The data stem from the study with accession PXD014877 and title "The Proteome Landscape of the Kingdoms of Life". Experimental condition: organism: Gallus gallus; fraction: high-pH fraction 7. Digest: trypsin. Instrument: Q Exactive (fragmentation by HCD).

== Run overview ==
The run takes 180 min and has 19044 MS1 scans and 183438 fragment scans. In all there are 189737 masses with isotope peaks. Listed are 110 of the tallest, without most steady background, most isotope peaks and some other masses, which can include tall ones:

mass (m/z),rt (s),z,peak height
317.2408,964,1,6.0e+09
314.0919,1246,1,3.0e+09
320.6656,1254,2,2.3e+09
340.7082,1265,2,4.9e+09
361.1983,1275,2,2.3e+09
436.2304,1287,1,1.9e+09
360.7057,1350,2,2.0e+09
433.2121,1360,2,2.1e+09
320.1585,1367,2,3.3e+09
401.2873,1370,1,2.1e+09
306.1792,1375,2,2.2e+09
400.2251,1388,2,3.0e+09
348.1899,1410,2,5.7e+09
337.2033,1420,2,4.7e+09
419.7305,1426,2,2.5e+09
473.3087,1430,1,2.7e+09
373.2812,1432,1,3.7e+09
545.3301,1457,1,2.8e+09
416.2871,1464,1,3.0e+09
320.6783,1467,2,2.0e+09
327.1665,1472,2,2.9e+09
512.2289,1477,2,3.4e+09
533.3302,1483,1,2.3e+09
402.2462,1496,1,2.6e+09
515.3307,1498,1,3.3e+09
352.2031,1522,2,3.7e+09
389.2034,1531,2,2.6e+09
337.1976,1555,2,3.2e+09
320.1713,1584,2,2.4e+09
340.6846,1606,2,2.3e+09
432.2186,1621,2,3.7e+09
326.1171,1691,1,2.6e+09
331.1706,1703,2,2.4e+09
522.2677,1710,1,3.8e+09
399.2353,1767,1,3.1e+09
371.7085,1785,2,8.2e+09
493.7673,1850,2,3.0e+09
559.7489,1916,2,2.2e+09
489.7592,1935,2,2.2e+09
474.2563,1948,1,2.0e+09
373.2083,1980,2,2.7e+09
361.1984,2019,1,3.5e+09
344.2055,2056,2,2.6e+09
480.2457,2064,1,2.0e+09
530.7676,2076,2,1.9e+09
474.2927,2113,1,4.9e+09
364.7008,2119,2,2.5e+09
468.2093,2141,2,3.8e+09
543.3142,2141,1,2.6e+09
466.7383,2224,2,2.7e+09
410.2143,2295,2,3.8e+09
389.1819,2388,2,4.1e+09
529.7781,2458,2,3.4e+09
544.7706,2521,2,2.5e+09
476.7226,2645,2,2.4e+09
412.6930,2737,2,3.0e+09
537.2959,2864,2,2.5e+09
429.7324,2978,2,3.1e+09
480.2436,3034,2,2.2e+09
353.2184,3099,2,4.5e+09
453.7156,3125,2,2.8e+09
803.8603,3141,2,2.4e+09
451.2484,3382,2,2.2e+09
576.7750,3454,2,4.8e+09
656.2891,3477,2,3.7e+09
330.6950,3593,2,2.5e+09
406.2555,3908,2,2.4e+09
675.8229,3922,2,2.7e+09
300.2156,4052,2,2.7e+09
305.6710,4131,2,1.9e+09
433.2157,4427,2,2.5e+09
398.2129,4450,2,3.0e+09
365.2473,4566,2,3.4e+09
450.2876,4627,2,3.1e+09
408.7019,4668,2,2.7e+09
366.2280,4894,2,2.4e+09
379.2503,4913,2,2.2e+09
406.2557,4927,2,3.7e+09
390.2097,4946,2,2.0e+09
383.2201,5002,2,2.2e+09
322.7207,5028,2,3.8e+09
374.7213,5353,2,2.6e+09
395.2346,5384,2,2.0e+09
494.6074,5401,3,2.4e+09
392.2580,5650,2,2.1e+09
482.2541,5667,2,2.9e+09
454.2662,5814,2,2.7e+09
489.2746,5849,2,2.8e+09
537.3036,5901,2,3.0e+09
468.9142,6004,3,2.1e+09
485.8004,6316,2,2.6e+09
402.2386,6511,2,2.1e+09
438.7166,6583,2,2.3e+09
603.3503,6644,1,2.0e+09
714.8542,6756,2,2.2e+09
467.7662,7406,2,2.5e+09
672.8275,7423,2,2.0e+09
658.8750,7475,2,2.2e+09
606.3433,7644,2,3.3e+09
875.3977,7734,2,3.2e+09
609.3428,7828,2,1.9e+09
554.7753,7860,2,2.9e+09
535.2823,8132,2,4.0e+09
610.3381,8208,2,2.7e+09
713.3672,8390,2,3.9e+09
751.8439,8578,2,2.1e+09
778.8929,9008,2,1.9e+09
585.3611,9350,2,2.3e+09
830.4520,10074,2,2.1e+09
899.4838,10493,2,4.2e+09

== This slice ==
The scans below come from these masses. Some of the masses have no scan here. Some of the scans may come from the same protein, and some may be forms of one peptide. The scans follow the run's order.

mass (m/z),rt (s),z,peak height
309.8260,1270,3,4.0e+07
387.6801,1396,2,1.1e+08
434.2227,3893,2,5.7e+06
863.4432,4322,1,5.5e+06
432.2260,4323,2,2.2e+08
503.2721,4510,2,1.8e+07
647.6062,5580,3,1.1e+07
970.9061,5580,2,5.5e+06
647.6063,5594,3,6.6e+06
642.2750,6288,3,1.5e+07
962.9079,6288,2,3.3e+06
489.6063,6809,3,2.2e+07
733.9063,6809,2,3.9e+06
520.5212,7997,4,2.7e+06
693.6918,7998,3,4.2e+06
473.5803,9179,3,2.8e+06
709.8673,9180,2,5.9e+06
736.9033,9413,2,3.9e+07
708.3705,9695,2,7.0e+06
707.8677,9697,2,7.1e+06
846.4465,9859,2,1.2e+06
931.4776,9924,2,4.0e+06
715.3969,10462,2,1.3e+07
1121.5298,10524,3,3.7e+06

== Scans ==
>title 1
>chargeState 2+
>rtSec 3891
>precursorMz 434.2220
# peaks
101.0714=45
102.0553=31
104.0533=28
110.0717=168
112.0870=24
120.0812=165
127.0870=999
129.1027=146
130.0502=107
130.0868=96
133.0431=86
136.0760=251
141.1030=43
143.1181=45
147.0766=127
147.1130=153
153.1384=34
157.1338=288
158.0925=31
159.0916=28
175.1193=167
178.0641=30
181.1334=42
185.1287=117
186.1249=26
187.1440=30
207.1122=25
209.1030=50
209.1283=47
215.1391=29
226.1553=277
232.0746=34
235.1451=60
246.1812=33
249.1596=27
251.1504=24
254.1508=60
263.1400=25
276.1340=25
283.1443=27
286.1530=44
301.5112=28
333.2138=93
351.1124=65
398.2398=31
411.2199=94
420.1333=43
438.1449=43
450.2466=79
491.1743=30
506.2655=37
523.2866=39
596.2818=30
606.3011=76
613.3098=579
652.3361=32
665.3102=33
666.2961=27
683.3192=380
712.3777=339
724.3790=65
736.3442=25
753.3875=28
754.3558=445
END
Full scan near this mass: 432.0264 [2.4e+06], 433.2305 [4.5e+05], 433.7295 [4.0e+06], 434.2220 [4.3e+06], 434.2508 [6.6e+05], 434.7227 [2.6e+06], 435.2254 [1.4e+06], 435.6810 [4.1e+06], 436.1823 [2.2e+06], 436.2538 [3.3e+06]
Best hit: LAC[+57.0215]W[+3.9949]SVK
Match confidence: 0.90
Source protein: Envelope polyprotein (R4R035)
Identified fragments: 147.1130: y_1, 246.1812: y_2, 333.2138: y_3, 523.2866: y_4, 683.3192: y_5, 754.3558: y_6, 185.1287: b_2, 129.1027: y_1-H2O, 130.0868: y_1-NH3, 506.2655: y_4-NH3, 665.3102: y_5-H2O, 666.2961: y_5-NH3, 736.3442: y_6-H2O, 157.1338: a_2, 420.1333: C[+57.0215]W[+3.9949]S-H2O internal, 438.1449: C[+57.0215]W[+3.9949]S internal, 133.0431: C(cam) immonium, 159.0916: W immonium

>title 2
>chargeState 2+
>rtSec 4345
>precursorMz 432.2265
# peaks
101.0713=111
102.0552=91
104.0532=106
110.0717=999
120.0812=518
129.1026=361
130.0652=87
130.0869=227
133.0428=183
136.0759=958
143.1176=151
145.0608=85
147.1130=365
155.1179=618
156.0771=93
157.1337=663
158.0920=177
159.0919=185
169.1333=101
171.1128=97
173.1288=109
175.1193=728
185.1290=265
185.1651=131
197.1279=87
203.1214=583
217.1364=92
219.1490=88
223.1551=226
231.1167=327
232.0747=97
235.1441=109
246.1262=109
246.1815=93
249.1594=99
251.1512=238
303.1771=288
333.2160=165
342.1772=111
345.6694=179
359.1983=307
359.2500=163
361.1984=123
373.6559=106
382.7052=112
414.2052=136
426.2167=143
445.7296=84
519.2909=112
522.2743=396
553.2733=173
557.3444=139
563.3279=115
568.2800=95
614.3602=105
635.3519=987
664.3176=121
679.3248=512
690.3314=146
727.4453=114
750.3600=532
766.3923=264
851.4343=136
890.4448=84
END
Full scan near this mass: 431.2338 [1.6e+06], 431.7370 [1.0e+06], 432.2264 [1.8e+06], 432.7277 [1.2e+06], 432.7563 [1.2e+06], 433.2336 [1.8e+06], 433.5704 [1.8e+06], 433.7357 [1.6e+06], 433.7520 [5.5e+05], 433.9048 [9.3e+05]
Against scan 1, this peptide measures about 3.99 Da lighter. Shared peaks include scan 1's b_2, y_1, y_2 and y_3. Moved by the same mass: that scan's y_4 to 519.2909, y_5 to 679.3248, y_6 to 750.3600.
Best hit: LAC[+57.0215]WSVK
Match confidence: 0.95
Source protein: Envelope polyprotein (R4R035)
Identified fragments: 147.1130: y_1, 246.1815: y_2, 333.2160: y_3, 519.2909: y_4, 679.3248: y_5, 750.3600: y_6, 185.1290: b_2, 129.1026: y_1-H2O, 130.0869: y_1-NH3, 157.1337: a_2, 133.0428: C(cam) immonium, 159.0919: W immonium

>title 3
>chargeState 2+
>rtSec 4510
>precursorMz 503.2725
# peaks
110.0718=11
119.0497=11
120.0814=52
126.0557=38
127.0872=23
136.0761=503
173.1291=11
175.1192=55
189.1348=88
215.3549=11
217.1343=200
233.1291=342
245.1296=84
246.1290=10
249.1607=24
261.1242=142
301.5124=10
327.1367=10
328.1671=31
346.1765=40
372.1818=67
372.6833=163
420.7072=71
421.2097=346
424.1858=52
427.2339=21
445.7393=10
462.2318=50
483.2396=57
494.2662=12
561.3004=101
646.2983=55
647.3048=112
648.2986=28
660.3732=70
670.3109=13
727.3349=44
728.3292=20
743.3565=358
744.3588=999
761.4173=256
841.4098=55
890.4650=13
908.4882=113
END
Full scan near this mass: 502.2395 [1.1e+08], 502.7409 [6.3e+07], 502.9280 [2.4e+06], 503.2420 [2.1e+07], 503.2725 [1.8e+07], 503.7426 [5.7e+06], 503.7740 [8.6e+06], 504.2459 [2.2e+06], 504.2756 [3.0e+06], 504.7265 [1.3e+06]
Best hit: PFTVVTADR
Match confidence: 0.99
Source protein: Envelope polyprotein (R4R035)
Identified fragments: 175.1192: y_1, 462.2318: y_4, 561.3004: y_5, 660.3732: y_6, 761.4173: y_7, 908.4882: y_8, 245.1296: b_2, 346.1765: b_3, 445.7393: y_8-H2O²⁺, 328.1671: b_3-H2O, 427.2339: b_4-H2O, 217.1343: a_2, 494.2662: precursor-H2O²⁺, 120.0814: F immonium

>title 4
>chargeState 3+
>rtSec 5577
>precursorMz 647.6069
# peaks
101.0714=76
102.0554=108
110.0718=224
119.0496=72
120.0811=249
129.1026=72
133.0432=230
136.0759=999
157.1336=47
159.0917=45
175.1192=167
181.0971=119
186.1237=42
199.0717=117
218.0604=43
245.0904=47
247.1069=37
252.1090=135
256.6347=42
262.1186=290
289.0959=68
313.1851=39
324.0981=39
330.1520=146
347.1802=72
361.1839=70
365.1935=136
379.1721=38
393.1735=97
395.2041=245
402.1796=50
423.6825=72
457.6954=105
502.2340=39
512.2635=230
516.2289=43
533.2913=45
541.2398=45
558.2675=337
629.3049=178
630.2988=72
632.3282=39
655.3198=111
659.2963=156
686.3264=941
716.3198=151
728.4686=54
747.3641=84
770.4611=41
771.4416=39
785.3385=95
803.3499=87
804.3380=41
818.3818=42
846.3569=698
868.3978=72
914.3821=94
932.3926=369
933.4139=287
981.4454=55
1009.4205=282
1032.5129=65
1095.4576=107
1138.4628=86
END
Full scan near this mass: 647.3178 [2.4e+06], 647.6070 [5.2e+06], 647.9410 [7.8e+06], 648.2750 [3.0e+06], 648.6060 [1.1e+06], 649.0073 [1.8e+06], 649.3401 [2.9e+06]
Best hit: HNLFM[+15.9949]GSEYC[+57.0215]GAYGYR
Match confidence: 0.99
Source protein: Envelope polyprotein (R4R035)
Identified fragments: 175.1192: y_1, 395.2041: y_3, 558.2675: y_4, 629.3049: y_5, 686.3264: y_6, 846.3569: y_7, 423.6825: y_7²⁺, 1009.4205: y_8, 1138.4628: y_9, 252.1090: b_2, 365.1935: b_3, 512.2635: b_4, 256.6347: b_4²⁺, 659.2963: b_5, 330.1520: b_5²⁺, 716.3198: b_6, 803.3499: b_7, 402.1796: b_7²⁺, 932.3926: b_8, 1095.4576: b_9, 541.2398: y_4-NH3, 347.1802: b_3-H2O, 785.3385: b_7-H2O, 393.1735: b_7-H2O²⁺, 868.3978: b_8-CH4SO, 914.3821: b_8-H2O, 457.6954: b_8-H2O²⁺, 218.0604: C[+57.0215]G internal, 289.0959: C[+57.0215]GA internal, 102.0554: E immonium, 110.0718: H immonium, 120.0811: F immonium, 133.0432: C(cam) immonium, 136.0759: Y immonium

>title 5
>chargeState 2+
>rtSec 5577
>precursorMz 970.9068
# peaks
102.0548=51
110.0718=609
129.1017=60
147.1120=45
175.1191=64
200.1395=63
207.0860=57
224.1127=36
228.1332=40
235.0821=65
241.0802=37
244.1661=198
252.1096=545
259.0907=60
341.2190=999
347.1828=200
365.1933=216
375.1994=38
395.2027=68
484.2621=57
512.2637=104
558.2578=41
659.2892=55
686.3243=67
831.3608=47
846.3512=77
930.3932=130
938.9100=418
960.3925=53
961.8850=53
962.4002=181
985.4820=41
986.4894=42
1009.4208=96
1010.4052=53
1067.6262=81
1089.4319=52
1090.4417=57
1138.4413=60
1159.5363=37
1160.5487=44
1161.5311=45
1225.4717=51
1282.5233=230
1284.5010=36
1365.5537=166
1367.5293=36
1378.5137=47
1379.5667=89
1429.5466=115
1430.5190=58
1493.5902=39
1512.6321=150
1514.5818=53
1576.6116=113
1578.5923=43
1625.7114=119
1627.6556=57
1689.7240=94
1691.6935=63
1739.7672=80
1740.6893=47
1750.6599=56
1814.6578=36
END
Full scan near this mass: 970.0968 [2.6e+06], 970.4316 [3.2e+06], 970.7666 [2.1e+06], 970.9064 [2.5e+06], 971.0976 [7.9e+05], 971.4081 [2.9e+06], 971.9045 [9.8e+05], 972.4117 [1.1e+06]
Same neutral mass as scan 4, at another charge and at about the same time. The peaks in common include scan 4's b_5, y_1, y_3, y_4, y_6, y_7, y_8 and y_9.
Best hit: HNLFM[+15.9949]GSEYC[+57.0215]GAYGYR
Match confidence: 0.99
Source protein: Envelope polyprotein (R4R035)
Identified fragments: 175.1191: y_1, 395.2027: y_3, 558.2578: y_4, 686.3243: y_6, 846.3512: y_7, 1009.4208: y_8, 1138.4413: y_9, 1225.4717: y_10, 1282.5233: y_11, 1429.5466: y_12, 1576.6116: y_13, 1689.7240: y_14, 252.1096: b_2, 365.1933: b_3, 512.2637: b_4, 659.2892: b_5, 1625.7114: y_14-CH4SO, 235.0821: b_2-NH3, 347.1828: b_3-H2O, 1365.5537: b_12-H2O, 224.1127: a_2, 484.2621: a_4, 938.9100: precursor-CH4SO²⁺, 961.8850: precursor-H2O²⁺, 962.4002: precursor-NH3²⁺, 200.1395: NL-CO internal, 228.1332: NL internal, 375.1994: NLF internal, 102.0548: E immonium, 110.0718: H immonium

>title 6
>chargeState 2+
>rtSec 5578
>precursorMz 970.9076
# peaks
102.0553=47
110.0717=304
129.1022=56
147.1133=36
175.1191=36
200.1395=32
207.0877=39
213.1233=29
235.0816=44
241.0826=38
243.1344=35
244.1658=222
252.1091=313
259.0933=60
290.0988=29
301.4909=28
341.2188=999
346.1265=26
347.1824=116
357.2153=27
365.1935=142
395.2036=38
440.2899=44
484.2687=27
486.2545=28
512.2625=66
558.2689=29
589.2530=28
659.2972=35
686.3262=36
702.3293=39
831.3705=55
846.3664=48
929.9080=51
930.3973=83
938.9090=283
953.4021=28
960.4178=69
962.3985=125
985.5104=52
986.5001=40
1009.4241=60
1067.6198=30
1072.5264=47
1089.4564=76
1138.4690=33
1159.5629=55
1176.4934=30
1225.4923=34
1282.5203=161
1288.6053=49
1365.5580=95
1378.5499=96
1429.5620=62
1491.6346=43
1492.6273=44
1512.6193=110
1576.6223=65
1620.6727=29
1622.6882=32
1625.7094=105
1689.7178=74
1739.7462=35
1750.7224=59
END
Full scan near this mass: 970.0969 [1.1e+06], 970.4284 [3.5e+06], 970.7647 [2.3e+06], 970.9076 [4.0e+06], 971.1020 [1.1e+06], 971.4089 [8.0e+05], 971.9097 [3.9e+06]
Same precursor as scan 5 and at about the same time. Shared peaks include scan 5's y_6, y_7, y_8, y_10, y_11, y_12, y_13 and y_14.
Best hit: HNLFM[+15.9949]GSEYC[+57.0215]GAYGYR
Match confidence: 0.99
Source protein: Envelope polyprotein (R4R035)
Identified fragments: 175.1191: y_1, 395.2036: y_3, 558.2689: y_4, 686.3262: y_6, 846.3664: y_7, 1009.4241: y_8, 1138.4690: y_9, 1225.4923: y_10, 1282.5203: y_11, 1429.5620: y_12, 1576.6223: y_13, 1689.7178: y_14, 252.1091: b_2, 365.1935: b_3, 512.2625: b_4, 659.2972: b_5, 1365.5580: y_12-CH4SO, 1512.6193: y_13-CH4SO, 1625.7094: y_14-CH4SO, 1739.7462: y_15-CH4SO, 235.0816: b_2-NH3, 347.1824: b_3-H2O, 484.2687: a_4, 938.9090: precursor-CH4SO²⁺, 962.3985: precursor-NH3²⁺, 102.0553: E immonium, 110.0717: H immonium
Probable co-eluting peptide: KVEESEEEESSDLEESSGEEVMVPPK, 3+, precursor 970.10. Ions: 147.1133: y_1, 244.1658: y_2, 341.2188: y_3, 357.2153: b_3, 440.2899: y_4, 486.2545: b_4, 702.3293: b_6, 831.3705: b_7, 960.4178: b_8, 985.5104: y_9, 1089.4564: b_9, 1159.5629: y_11, 1176.4934: b_10, 1288.6053: y_12, 1378.5499: b_12, 1491.6346: b_13, 1620.6727: b_14

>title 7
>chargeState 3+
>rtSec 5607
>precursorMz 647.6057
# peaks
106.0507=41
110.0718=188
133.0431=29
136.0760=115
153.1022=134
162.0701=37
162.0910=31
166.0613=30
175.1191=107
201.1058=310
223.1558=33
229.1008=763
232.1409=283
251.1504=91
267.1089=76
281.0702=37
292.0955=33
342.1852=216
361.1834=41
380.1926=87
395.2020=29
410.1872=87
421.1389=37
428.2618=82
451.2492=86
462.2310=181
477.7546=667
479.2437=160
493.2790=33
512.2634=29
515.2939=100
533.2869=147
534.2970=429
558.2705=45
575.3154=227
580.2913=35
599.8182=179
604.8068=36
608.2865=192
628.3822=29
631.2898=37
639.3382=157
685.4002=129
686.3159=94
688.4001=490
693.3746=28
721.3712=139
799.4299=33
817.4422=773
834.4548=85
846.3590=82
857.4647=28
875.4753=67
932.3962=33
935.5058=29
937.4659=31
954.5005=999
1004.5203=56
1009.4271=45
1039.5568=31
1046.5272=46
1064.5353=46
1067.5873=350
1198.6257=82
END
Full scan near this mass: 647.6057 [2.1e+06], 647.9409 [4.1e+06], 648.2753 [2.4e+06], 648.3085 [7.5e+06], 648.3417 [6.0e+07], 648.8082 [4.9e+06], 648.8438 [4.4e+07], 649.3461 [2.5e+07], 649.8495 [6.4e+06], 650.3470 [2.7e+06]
Same precursor as scan 4. Recurring here: scan 4's b_4, b_8, y_1, y_3, y_4, y_7 and y_8.
Best hit: HNLFM[+15.9949]GSEYC[+57.0215]GAYGYR
Match confidence: 0.85
Source protein: Envelope polyprotein (R4R035)
Identified fragments: 175.1191: y_1, 395.2020: y_3, 558.2705: y_4, 846.3590: y_7, 1009.4271: y_8, 512.2634: b_4, 932.3962: b_8, 110.0718: H immonium, 133.0431: C(cam) immonium, 136.0760: Y immonium

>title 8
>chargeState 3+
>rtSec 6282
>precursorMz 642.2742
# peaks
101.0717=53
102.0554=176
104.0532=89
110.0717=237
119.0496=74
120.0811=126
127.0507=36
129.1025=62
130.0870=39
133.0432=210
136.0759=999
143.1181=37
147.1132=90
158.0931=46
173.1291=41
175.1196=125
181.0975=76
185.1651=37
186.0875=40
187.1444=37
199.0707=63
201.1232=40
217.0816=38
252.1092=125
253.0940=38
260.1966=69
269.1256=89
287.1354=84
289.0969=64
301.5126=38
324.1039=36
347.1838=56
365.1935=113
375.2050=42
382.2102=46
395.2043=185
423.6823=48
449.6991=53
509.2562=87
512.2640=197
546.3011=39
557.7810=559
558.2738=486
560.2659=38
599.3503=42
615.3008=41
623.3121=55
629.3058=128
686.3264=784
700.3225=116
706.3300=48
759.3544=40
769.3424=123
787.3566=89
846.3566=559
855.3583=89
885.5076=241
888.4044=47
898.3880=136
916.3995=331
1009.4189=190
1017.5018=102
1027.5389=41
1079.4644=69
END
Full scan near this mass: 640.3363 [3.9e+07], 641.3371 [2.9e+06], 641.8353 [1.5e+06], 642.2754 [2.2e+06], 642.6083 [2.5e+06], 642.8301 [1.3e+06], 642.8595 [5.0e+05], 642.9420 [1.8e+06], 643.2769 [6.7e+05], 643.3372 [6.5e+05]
Against scan 7, the neutral mass is about 15.99 Da lighter. Recurring here: that scan's b_4, y_1, y_3, y_7 and y_8. Moved by the same mass: scan 7's b_8 to 916.3995.
Best hit: HNLFMGSEYC[+57.0215]GAYGYR
Match confidence: 0.99
Source protein: Envelope polyprotein (R4R035)
Identified fragments: 175.1196: y_1, 395.2043: y_3, 629.3058: y_5, 686.3264: y_6, 846.3566: y_7, 423.6823: y_7²⁺, 1009.4189: y_8, 252.1092: b_2, 365.1935: b_3, 512.2640: b_4, 700.3225: b_6, 787.3566: b_7, 916.3995: b_8, 1079.4644: b_9, 158.0931: y_1-NH3, 347.1838: b_3-H2O, 769.3424: b_7-H2O, 898.3880: b_8-H2O, 449.6991: b_8-H2O²⁺, 888.4044: a_8, 199.0707: SE-H2O internal, 217.0816: SE internal, 289.0969: C[+57.0215]GA internal, 324.1039: YC[+57.0215] internal, 375.2050: NLF internal, 102.0554: E immonium, 104.0532: M immonium, 110.0717: H immonium, 120.0811: F immonium, 133.0432: C(cam) immonium, 136.0759: Y immonium

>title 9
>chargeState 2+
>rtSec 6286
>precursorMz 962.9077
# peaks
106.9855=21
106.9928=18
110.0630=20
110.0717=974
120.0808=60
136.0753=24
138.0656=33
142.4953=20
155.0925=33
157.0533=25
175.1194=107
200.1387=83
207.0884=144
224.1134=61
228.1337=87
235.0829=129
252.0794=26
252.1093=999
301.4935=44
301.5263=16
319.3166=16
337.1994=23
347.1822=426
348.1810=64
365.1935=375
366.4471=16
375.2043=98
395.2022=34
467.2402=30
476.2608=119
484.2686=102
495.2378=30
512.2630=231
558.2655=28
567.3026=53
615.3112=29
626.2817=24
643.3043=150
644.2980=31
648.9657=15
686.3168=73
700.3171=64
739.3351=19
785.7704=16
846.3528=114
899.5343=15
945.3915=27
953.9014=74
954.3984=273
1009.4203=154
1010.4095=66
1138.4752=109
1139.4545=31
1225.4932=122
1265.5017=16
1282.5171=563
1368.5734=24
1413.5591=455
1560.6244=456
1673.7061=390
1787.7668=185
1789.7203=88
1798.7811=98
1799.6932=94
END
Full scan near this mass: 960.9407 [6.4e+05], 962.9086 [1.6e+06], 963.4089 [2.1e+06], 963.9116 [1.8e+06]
Same neutral mass as scan 8, at another charge and at about the same time. The peaks in common include that scan's b_3, b_4, b_6, y_1, y_3, y_6, y_7 and y_8.
Best hit: HNLFMGSEYC[+57.0215]GAYGYR
Match confidence: 0.99
Source protein: Envelope polyprotein (R4R035)
Identified fragments: 175.1194: y_1, 395.2022: y_3, 558.2655: y_4, 686.3168: y_6, 846.3528: y_7, 1009.4203: y_8, 1138.4752: y_9, 1225.4932: y_10, 1282.5171: y_11, 1413.5591: y_12, 1560.6244: y_13, 1673.7061: y_14, 1787.7668: y_15, 252.1093: b_2, 365.1935: b_3, 512.2630: b_4, 643.3043: b_5, 700.3171: b_6, 1265.5017: y_11-NH3, 235.0829: b_2-NH3, 347.1822: b_3-H2O, 495.2378: b_4-NH3, 626.2817: b_5-NH3, 224.1134: a_2, 337.1994: a_3, 484.2686: a_4, 615.3112: a_5, 953.9014: precursor-H2O²⁺, 954.3984: precursor-NH3²⁺, 200.1387: NL-CO internal, 228.1337: NL internal, 375.2043: NLF internal, 110.0717: H immonium, 120.0808: F immonium, 136.0753: Y immonium

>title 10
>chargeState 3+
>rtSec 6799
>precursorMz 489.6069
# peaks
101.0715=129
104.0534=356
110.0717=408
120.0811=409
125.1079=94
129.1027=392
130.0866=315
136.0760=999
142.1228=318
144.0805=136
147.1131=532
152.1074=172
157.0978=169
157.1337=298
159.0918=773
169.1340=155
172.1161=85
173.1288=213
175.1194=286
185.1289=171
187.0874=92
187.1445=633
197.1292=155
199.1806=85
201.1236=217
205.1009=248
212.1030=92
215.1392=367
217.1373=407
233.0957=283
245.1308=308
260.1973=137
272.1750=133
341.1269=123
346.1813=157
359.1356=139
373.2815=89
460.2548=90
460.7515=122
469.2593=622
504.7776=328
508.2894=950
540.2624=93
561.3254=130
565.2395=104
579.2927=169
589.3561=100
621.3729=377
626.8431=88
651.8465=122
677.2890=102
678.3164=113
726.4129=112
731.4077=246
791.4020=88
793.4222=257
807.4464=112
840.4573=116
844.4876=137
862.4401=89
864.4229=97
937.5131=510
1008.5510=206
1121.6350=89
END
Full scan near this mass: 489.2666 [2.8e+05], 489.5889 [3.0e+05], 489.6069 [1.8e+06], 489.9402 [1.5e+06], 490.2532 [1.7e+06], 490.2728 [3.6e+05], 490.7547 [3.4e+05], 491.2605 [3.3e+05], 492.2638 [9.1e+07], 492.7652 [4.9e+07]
Best hit: LTMLAPNHTDILK
Match confidence: 0.99
Source protein: Envelope polyprotein (R4R035)
Identified fragments: 147.1131: y_1, 260.1973: y_2, 373.2815: y_3, 187.1445: y_3²⁺, 589.3561: y_5, 726.4129: y_6, 840.4573: y_7, 937.5131: y_8, 469.2593: y_8²⁺, 1008.5510: y_9, 504.7776: y_9²⁺, 1121.6350: y_10, 561.3254: y_10²⁺, 626.8431: y_11²⁺, 215.1392: b_2, 346.1813: b_3, 129.1027: y_1-H2O, 130.0866: y_1-NH3, 460.2548: y_8-H2O²⁺, 197.1292: b_2-H2O, 651.8465: b_12-H2O²⁺, 565.2395: PNHTD internal, 104.0534: M immonium, 110.0717: H immonium

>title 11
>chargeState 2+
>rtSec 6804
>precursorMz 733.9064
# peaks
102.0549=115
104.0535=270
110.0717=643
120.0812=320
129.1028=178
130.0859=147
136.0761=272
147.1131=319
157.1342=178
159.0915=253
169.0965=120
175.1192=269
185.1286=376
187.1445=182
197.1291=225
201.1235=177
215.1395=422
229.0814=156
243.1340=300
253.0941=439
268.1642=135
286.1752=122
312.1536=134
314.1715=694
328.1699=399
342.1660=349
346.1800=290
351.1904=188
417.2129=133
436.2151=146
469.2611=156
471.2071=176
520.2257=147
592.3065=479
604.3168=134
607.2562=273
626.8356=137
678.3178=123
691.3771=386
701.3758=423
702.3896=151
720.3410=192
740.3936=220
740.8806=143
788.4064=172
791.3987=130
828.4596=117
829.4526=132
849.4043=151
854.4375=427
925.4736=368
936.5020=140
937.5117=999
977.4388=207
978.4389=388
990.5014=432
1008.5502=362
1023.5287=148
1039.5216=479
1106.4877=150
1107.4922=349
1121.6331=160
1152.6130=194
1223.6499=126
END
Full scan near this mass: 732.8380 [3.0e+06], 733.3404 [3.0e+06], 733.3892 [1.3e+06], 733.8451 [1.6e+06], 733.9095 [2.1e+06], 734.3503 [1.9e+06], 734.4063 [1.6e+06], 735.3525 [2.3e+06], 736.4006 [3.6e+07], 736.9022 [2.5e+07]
The same neutral mass as scan 10, in a different charge state and at about the same time. Shared peaks include scan 10's b_2, b_3, y_1, y_8, y_8²⁺, y_9, y_10 and y_11²⁺.
Best hit: LTMLAPNHTDILK
Match confidence: 0.99
Source protein: Envelope polyprotein (R4R035)
Identified fragments: 147.1131: y_1, 937.5117: y_8, 469.2611: y_8²⁺, 1008.5502: y_9, 1121.6331: y_10, 626.8356: y_11²⁺, 215.1395: b_2, 346.1800: b_3, 604.3168: b_11²⁺, 129.1028: y_1-H2O, 130.0859: y_1-NH3, 197.1291: b_2-H2O, 328.1699: b_3-H2O, 187.1445: a_2, 678.3178: PNHTDI internal, 104.0535: M immonium, 110.0717: H immonium

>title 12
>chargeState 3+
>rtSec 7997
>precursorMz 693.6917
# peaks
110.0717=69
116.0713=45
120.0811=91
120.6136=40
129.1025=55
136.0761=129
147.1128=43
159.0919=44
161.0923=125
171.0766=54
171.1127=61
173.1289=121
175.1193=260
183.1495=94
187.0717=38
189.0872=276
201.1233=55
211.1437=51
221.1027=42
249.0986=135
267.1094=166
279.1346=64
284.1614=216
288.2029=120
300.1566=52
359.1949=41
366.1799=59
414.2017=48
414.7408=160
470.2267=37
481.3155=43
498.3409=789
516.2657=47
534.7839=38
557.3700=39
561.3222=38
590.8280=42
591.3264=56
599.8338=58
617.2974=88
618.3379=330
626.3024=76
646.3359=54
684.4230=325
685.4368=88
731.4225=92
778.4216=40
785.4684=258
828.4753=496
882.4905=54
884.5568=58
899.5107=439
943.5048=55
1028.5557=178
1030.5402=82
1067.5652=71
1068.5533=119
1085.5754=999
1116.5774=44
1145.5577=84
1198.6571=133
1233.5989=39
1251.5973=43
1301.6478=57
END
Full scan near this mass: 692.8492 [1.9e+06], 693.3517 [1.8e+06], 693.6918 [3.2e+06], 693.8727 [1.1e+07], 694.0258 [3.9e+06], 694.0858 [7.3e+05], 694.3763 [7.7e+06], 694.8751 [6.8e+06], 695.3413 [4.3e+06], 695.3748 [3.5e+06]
Best hit: EHVNK[+57.0215]IGVDSDPIGSWLR
Match confidence: 0.70
Source protein: Envelope polyprotein (R4R035), if the peptide is right
Identified fragments: 175.1193: y_1, 288.2029: y_2, 618.3379: y_5, 731.4225: y_6, 828.4753: y_7, 414.7408: y_7²⁺, 943.5048: y_8, 1030.5402: y_9, 1145.5577: y_10, 1301.6478: y_12, 267.1094: b_2, 366.1799: b_3, 778.4216: b_6, 1251.5973: b_11, 626.3024: b_11²⁺, 249.0986: b_2-H2O, 516.2657: b_9-H2O²⁺, 1233.5989: b_11-H2O, 617.2974: b_11-H2O²⁺, 110.0717: H immonium, 159.0919: W immonium

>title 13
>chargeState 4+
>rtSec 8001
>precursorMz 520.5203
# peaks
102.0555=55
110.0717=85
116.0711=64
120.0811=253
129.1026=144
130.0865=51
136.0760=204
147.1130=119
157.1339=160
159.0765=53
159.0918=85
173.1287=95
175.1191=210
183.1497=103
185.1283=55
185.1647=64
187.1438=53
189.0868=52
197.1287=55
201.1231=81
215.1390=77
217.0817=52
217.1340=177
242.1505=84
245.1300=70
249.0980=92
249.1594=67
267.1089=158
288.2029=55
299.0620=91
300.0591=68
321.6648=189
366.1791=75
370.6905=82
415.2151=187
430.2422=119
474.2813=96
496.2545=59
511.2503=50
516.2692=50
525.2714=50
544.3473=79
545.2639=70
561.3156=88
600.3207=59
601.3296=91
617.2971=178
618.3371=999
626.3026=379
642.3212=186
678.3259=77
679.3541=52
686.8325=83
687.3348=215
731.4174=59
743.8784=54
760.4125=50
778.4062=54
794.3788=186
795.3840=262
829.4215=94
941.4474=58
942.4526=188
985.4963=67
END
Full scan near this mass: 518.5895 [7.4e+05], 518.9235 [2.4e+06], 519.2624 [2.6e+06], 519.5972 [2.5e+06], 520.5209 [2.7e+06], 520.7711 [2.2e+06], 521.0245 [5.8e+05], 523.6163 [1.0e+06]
Best hit: EHVNK[+57.0215]IGVDSDPIGSWLR
Match confidence: 0.65
Source protein: Envelope polyprotein (R4R035), if the peptide is right
Identified fragments: 175.1191: y_1, 288.2029: y_2, 474.2813: y_3, 561.3156: y_4, 618.3371: y_5, 731.4174: y_6, 267.1089: b_2, 366.1791: b_3, 525.2714: b_9²⁺, 626.3026: b_11²⁺, 600.3207: y_5-H2O, 642.3212: y_12-H2O²⁺, 249.0980: b_2-H2O, 760.4125: b_6-H2O, 617.2971: b_11-H2O²⁺, 102.0555: a_1, 516.2692: precursor-NH3⁴⁺, 110.0717: H immonium, 159.0918: W immonium

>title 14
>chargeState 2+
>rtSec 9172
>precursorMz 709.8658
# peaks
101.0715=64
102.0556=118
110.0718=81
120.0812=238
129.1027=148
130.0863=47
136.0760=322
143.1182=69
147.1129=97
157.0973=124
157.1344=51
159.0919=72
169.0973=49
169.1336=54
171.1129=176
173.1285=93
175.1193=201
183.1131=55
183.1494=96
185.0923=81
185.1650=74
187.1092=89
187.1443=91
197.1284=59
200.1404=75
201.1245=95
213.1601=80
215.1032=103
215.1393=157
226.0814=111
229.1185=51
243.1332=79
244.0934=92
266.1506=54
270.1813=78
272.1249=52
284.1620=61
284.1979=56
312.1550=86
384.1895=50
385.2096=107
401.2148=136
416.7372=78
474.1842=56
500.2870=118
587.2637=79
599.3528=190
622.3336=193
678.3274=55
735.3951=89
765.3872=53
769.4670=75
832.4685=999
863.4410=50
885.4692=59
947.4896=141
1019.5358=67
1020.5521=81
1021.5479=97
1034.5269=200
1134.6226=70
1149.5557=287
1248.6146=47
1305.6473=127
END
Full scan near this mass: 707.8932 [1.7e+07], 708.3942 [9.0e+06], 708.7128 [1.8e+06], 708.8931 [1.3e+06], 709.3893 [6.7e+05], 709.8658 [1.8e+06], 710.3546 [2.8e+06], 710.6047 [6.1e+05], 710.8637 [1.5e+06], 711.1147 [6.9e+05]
Best hit: IGVDSDPIGSW[+3.9949]LR
Match confidence: 0.85
Source protein: Envelope polyprotein (R4R035)
Identified fragments: 175.1193: y_1, 622.3336: y_5, 832.4685: y_7, 416.7372: y_7²⁺, 947.4896: y_8, 1034.5269: y_9, 1149.5557: y_10, 1248.6146: y_11, 1305.6473: y_12, 171.1129: b_2, 270.1813: b_3, 385.2096: b_4, 587.2637: b_6, 143.1182: a_2, 272.1249: GVD internal, 159.0919: W immonium

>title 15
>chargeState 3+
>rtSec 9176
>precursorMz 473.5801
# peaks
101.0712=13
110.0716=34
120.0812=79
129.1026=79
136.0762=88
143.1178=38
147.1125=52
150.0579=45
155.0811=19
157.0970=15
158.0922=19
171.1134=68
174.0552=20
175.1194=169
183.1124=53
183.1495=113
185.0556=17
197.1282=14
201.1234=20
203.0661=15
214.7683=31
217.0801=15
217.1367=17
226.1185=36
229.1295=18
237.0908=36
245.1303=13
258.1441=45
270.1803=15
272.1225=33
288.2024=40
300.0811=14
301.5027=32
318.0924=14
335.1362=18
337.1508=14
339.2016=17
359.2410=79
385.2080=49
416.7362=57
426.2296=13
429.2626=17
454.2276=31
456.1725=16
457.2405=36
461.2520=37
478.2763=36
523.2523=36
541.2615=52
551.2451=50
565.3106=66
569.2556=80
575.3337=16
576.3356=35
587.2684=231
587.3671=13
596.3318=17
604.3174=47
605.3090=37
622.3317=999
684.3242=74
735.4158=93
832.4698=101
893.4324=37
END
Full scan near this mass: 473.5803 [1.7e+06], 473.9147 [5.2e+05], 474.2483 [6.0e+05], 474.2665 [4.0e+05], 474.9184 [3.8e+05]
The same neutral mass as scan 14, at another charge and at about the same time. The peaks in common include that scan's b_2, b_3, b_4, b_6, y_1, y_5, y_7 and y_7²⁺.
Best hit: IGVDSDPIGSW[+3.9949]LR
Match confidence: 0.90
Source protein: Envelope polyprotein (R4R035)
Identified fragments: 175.1194: y_1, 288.2024: y_2, 478.2763: y_3, 565.3106: y_4, 622.3317: y_5, 735.4158: y_6, 832.4698: y_7, 416.7362: y_7²⁺, 171.1134: b_2, 270.1803: b_3, 385.2080: b_4, 587.2684: b_6, 684.3242: b_7, 158.0922: y_1-NH3, 461.2520: y_3-NH3, 604.3174: y_5-H2O, 605.3090: y_5-NH3, 454.2276: b_5-H2O, 569.2556: b_6-H2O, 143.1178: a_2, 129.1026: GV-CO internal, 157.0970: GV internal, 185.0556: DS-H2O internal, 203.0661: DS internal, 258.1441: IGS internal, 272.1225: GVD internal, 300.0811: DSD-H2O internal, 318.0924: DSD internal, 335.1362: GSW[+3.9949] internal

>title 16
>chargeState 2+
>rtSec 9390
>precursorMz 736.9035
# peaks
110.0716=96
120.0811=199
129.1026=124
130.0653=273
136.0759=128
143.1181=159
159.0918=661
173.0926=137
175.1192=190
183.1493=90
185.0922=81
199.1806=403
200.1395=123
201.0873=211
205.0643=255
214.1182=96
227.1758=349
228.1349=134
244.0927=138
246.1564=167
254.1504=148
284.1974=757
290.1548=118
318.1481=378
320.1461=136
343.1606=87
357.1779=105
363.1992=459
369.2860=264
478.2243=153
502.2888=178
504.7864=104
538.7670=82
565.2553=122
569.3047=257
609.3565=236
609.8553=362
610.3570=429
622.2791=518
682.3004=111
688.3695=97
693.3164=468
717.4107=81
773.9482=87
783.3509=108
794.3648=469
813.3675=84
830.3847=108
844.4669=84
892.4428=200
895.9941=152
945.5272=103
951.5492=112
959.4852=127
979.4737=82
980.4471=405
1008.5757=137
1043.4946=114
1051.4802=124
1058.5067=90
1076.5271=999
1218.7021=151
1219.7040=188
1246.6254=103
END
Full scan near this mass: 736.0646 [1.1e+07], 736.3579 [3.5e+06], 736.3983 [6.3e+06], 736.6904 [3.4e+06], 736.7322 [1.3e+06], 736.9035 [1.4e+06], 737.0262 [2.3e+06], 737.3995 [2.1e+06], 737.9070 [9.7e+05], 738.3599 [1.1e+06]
Best hit: LIGIPSPISEGDFK
Match confidence: 0.90
Source protein: Envelope polyprotein (R4R035)
Identified fragments: 682.3004: y_6, 892.4428: y_8, 979.4737: y_9, 1076.5271: y_10, 538.7670: y_10²⁺, 1246.6254: y_12, 227.1758: b_2, 284.1974: b_3, 129.1026: y_1-H2O, 1058.5067: y_10-H2O, 199.1806: a_2, 120.0811: F immonium

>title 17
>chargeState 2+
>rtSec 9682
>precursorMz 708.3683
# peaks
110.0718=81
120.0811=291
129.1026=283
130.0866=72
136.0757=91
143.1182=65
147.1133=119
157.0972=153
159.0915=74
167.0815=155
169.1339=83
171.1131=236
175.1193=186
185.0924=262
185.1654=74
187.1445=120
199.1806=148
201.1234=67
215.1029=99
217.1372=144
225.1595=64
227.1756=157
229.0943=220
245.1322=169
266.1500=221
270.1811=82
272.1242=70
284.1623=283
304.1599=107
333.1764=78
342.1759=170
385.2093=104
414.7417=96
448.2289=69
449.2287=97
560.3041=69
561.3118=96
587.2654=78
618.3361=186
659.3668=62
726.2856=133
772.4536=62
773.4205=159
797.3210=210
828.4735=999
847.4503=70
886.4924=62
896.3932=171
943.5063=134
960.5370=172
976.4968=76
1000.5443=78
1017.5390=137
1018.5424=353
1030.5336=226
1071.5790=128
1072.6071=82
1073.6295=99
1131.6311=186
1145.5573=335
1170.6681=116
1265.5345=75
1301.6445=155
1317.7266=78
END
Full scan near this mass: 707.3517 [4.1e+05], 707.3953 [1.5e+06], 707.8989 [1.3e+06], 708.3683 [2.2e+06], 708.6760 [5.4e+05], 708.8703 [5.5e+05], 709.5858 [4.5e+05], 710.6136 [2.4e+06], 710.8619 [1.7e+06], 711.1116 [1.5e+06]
Best hit: IGVDSDPIGSWLR with an M+1 precursor
Match confidence: 0.99
Source protein: Envelope polyprotein (R4R035)
Identified fragments: 175.1193: y_1, 561.3118: y_4, 618.3361: y_5, 828.4735: y_7, 414.7417: y_7²⁺, 943.5063: y_8, 1030.5336: y_9, 1145.5573: y_10, 1301.6445: y_12, 171.1131: b_2, 270.1811: b_3, 385.2093: b_4, 587.2654: b_6, 143.1182: a_2, 272.1242: GVD internal, 159.0915: W immonium

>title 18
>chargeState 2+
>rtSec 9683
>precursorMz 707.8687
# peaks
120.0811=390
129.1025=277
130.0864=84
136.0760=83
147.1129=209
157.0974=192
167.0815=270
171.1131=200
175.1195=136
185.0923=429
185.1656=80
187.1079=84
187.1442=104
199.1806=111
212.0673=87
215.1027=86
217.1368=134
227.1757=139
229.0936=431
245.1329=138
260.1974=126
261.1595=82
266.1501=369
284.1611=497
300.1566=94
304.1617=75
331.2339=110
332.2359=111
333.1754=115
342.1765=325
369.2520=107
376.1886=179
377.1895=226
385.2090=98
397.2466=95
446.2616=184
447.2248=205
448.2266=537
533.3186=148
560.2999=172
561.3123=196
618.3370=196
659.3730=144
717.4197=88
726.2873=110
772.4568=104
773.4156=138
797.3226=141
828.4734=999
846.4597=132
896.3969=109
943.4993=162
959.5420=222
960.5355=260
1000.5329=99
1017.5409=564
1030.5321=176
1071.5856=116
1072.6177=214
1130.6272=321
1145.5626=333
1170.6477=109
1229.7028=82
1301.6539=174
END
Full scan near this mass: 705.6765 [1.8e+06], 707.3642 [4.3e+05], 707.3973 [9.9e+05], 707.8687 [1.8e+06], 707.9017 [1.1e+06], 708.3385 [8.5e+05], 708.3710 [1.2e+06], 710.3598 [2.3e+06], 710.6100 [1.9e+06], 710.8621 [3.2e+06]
Compared with scan 14, the neutral mass is about 3.99 Da lighter. Recurring here: scan 14's b_2, b_4 and y_1. Shifted by that mass: scan 14's y_5 to 618.3370, y_7 to 828.4734, y_8 to 943.4993, y_9 to 1030.5321, y_10 to 1145.5626.
Best hit: IGVDSDPIGSWLR
Match confidence: 0.99
Source protein: Envelope polyprotein (R4R035)
Identified fragments: 175.1195: y_1, 561.3123: y_4, 618.3370: y_5, 828.4734: y_7, 943.4993: y_8, 1030.5321: y_9, 1145.5626: y_10, 1301.6539: y_12, 171.1131: b_2, 385.2090: b_4

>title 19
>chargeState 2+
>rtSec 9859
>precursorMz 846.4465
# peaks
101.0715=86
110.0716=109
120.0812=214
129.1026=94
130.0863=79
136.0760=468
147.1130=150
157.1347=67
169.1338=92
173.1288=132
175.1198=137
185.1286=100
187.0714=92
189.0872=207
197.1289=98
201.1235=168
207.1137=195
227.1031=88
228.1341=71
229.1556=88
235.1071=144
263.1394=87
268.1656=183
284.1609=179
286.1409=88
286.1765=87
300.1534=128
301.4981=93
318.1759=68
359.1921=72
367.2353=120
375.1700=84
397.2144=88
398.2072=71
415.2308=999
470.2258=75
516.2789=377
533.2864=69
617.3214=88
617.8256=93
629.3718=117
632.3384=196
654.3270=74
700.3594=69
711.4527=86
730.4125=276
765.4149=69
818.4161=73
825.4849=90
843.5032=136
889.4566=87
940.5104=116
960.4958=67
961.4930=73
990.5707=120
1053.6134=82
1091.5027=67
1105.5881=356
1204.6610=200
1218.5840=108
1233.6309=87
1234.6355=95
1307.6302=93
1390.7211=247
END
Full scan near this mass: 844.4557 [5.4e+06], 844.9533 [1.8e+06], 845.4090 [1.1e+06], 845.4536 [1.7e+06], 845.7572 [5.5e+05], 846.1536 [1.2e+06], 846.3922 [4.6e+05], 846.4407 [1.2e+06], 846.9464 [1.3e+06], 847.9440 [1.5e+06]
Best hit: TSIGEVDFLTLTPGNK
Match confidence: 0.99
Source protein: TATA box-binding protein-associated factor RNA polymerase I subunit B (TAF1B, Q5ZJR9)
Identified fragments: 147.1130: y_1, 318.1759: y_3, 415.2308: y_4, 516.2789: y_5, 629.3718: y_6, 730.4125: y_7, 843.5032: y_8, 990.5707: y_9, 1105.5881: y_10, 1204.6610: y_11, 1390.7211: y_13, 189.0872: b_2, 359.1921: b_4, 129.1026: y_1-H2O, 130.0863: y_1-NH3, 398.2072: y_4-NH3, 825.4849: y_8-H2O, 284.1609: b_3-H2O, 470.2258: b_5-H2O, 173.1288: SI-CO internal, 187.0714: GE internal, 201.1235: SI internal, 286.1409: GEV internal, 300.1534: IGE internal, 120.0812: F immonium

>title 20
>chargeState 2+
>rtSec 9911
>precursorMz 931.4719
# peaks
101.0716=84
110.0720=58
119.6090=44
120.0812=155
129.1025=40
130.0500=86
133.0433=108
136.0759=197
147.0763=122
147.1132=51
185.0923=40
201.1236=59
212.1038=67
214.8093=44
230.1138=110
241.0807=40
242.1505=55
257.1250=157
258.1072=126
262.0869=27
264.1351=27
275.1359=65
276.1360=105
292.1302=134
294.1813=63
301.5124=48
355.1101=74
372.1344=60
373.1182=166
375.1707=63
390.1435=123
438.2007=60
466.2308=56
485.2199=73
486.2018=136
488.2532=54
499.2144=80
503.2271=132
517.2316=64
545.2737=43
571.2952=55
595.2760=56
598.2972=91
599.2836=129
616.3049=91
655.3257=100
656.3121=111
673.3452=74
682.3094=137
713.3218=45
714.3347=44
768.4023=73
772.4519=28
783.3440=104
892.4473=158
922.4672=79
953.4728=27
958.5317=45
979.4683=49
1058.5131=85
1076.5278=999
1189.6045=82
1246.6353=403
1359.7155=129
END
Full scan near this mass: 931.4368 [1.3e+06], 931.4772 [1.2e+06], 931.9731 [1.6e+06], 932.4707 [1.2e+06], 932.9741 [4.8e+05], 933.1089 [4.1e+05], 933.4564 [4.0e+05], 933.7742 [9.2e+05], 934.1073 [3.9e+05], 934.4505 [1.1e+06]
Against scan 16, the neutral mass is about 389.14 Da heavier. Shared peaks include that scan's y_6, y_8, y_9, y_10 and y_12. Moved by the same mass: scan 16's b_2 to 616.3049 (b_5 here), b_3 to 673.3452 (b_6 here).
Best hit: QTC[+57.0215]LIGIPSPISEGDFK
Match confidence: 0.99
Source protein: Envelope polyprotein (R4R035)
Identified fragments: 147.1132: y_1, 294.1813: y_2, 466.2308: y_4, 595.2760: y_5, 682.3094: y_6, 892.4473: y_8, 979.4683: y_9, 1076.5278: y_10, 1189.6045: y_11, 1246.6353: y_12, 1359.7155: y_13, 230.1138: b_2, 390.1435: b_3, 503.2271: b_4, 616.3049: b_5, 673.3452: b_6, 129.1025: y_1-H2O, 1058.5131: y_10-H2O, 212.1038: b_2-H2O, 372.1344: b_3-H2O, 373.1182: b_3-NH3, 485.2199: b_4-H2O, 486.2018: b_4-NH3, 598.2972: b_5-H2O, 599.2836: b_5-NH3, 655.3257: b_6-H2O, 656.3121: b_6-NH3, 768.4023: b_7-H2O, 953.4728: b_9-NH3, 101.0716: a_1, 922.4672: precursor-H2O²⁺, 185.0923: PS internal, 201.1236: IS internal, 262.0869: TC[+57.0215] internal, 375.1707: TC[+57.0215]L internal, 488.2532: TC[+57.0215]LI internal, 120.0812: F immonium, 133.0433: C(cam) immonium

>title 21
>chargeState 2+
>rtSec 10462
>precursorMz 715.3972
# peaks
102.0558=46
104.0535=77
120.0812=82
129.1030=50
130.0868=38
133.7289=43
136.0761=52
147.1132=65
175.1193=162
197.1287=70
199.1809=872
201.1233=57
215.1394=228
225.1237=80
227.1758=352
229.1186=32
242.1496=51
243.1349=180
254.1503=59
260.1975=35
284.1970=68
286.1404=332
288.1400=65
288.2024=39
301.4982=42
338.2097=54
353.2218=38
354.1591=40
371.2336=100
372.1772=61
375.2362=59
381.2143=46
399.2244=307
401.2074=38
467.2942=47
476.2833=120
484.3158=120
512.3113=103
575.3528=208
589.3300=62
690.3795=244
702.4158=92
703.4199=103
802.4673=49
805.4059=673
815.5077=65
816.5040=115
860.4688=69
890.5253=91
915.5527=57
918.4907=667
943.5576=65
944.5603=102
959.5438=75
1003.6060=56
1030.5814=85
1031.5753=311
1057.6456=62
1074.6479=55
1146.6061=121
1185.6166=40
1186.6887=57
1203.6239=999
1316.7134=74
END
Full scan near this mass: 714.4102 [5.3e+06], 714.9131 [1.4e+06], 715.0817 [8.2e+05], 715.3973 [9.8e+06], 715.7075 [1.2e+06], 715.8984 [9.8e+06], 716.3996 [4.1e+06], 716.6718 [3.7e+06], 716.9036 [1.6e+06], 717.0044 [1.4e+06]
Best hit: LLGDLLDDVTSIR
Match confidence: 0.99
Source protein: Envelope polyprotein (R4R035)
Identified fragments: 175.1193: y_1, 288.2024: y_2, 375.2362: y_3, 476.2833: y_4, 575.3528: y_5, 690.3795: y_6, 805.4059: y_7, 918.4907: y_8, 1031.5753: y_9, 1146.6061: y_10, 1203.6239: y_11, 1316.7134: y_12, 227.1758: b_2, 284.1970: b_3, 399.2244: b_4, 512.3113: b_5, 1185.6166: y_11-H2O, 381.2143: b_4-H2O, 199.1809: a_2, 484.3158: a_5, 201.1233: VT internal, 229.1186: DL internal, 286.1404: LGD internal

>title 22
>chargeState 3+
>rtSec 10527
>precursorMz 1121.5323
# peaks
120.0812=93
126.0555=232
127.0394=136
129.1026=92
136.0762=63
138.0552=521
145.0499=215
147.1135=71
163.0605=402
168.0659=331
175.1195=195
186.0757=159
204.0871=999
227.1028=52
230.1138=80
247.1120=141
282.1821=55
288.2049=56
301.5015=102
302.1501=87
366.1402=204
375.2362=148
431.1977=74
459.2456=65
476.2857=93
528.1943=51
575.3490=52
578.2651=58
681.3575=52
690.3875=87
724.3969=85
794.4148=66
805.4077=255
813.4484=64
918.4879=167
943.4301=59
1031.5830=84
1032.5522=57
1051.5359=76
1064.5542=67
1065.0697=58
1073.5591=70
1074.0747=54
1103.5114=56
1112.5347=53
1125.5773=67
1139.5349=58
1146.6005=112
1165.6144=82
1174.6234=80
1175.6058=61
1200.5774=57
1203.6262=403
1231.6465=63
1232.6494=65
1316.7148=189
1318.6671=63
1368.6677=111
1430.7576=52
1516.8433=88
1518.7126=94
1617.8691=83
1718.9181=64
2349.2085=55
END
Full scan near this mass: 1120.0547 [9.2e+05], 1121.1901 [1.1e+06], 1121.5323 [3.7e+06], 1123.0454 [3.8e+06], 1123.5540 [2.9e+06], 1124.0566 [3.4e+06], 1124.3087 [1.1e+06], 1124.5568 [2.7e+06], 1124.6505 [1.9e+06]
Best hit: no reliable match

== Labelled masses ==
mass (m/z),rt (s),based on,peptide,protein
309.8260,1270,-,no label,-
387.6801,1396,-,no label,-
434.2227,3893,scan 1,LAC[+57.0215]W[+3.9949]SVK,Envelope polyprotein (R4R035)
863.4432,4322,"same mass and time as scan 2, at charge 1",LAC[+57.0215]WSVK,Envelope polyprotein (R4R035)
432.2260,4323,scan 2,LAC[+57.0215]WSVK,Envelope polyprotein (R4R035)
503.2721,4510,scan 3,PFTVVTADR,Envelope polyprotein (R4R035)
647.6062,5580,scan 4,HNLFM[+15.9949]GSEYC[+57.0215]GAYGYR,Envelope polyprotein (R4R035)
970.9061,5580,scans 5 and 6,HNLFM[+15.9949]GSEYC[+57.0215]GAYGYR,Envelope polyprotein (R4R035)
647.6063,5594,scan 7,HNLFM[+15.9949]GSEYC[+57.0215]GAYGYR,Envelope polyprotein (R4R035)
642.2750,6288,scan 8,HNLFMGSEYC[+57.0215]GAYGYR,Envelope polyprotein (R4R035)
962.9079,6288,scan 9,HNLFMGSEYC[+57.0215]GAYGYR,Envelope polyprotein (R4R035)
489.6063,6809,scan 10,LTMLAPNHTDILK,Envelope polyprotein (R4R035)
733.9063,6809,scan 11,LTMLAPNHTDILK,Envelope polyprotein (R4R035)
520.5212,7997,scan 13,EHVNK[+57.0215]IGVDSDPIGSWLR (uncertain),"Envelope polyprotein (R4R035), if the peptide is right"
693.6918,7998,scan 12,EHVNK[+57.0215]IGVDSDPIGSWLR (uncertain),"Envelope polyprotein (R4R035), if the peptide is right"
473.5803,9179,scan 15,IGVDSDPIGSW[+3.9949]LR,Envelope polyprotein (R4R035)
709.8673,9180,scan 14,IGVDSDPIGSW[+3.9949]LR,Envelope polyprotein (R4R035)
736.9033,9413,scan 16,LIGIPSPISEGDFK,Envelope polyprotein (R4R035)
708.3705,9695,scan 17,IGVDSDPIGSWLR with an M+1 precursor,Envelope polyprotein (R4R035)
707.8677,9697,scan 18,IGVDSDPIGSWLR,Envelope polyprotein (R4R035)
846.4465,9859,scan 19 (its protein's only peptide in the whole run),TSIGEVDFLTLTPGNK,TAF1B (rests on one peptide)
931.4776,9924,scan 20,QTC[+57.0215]LIGIPSPISEGDFK,Envelope polyprotein (R4R035)
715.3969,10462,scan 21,LLGDLLDDVTSIR,Envelope polyprotein (R4R035)
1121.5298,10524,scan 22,no label,-

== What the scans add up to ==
- Scans 1, 2, 3, 4, 5, 6, 7, 8, 9, 10, 11, 14, 15, 16, 17, 18, 20 and 21: 8 peptides of Envelope polyprotein (R4R035). These scans cover residues 98-114, 235-259, 385-397, 454-460, 468-480 and 533-545 of its 616 residues. Scans 12 and 13 may belong here too.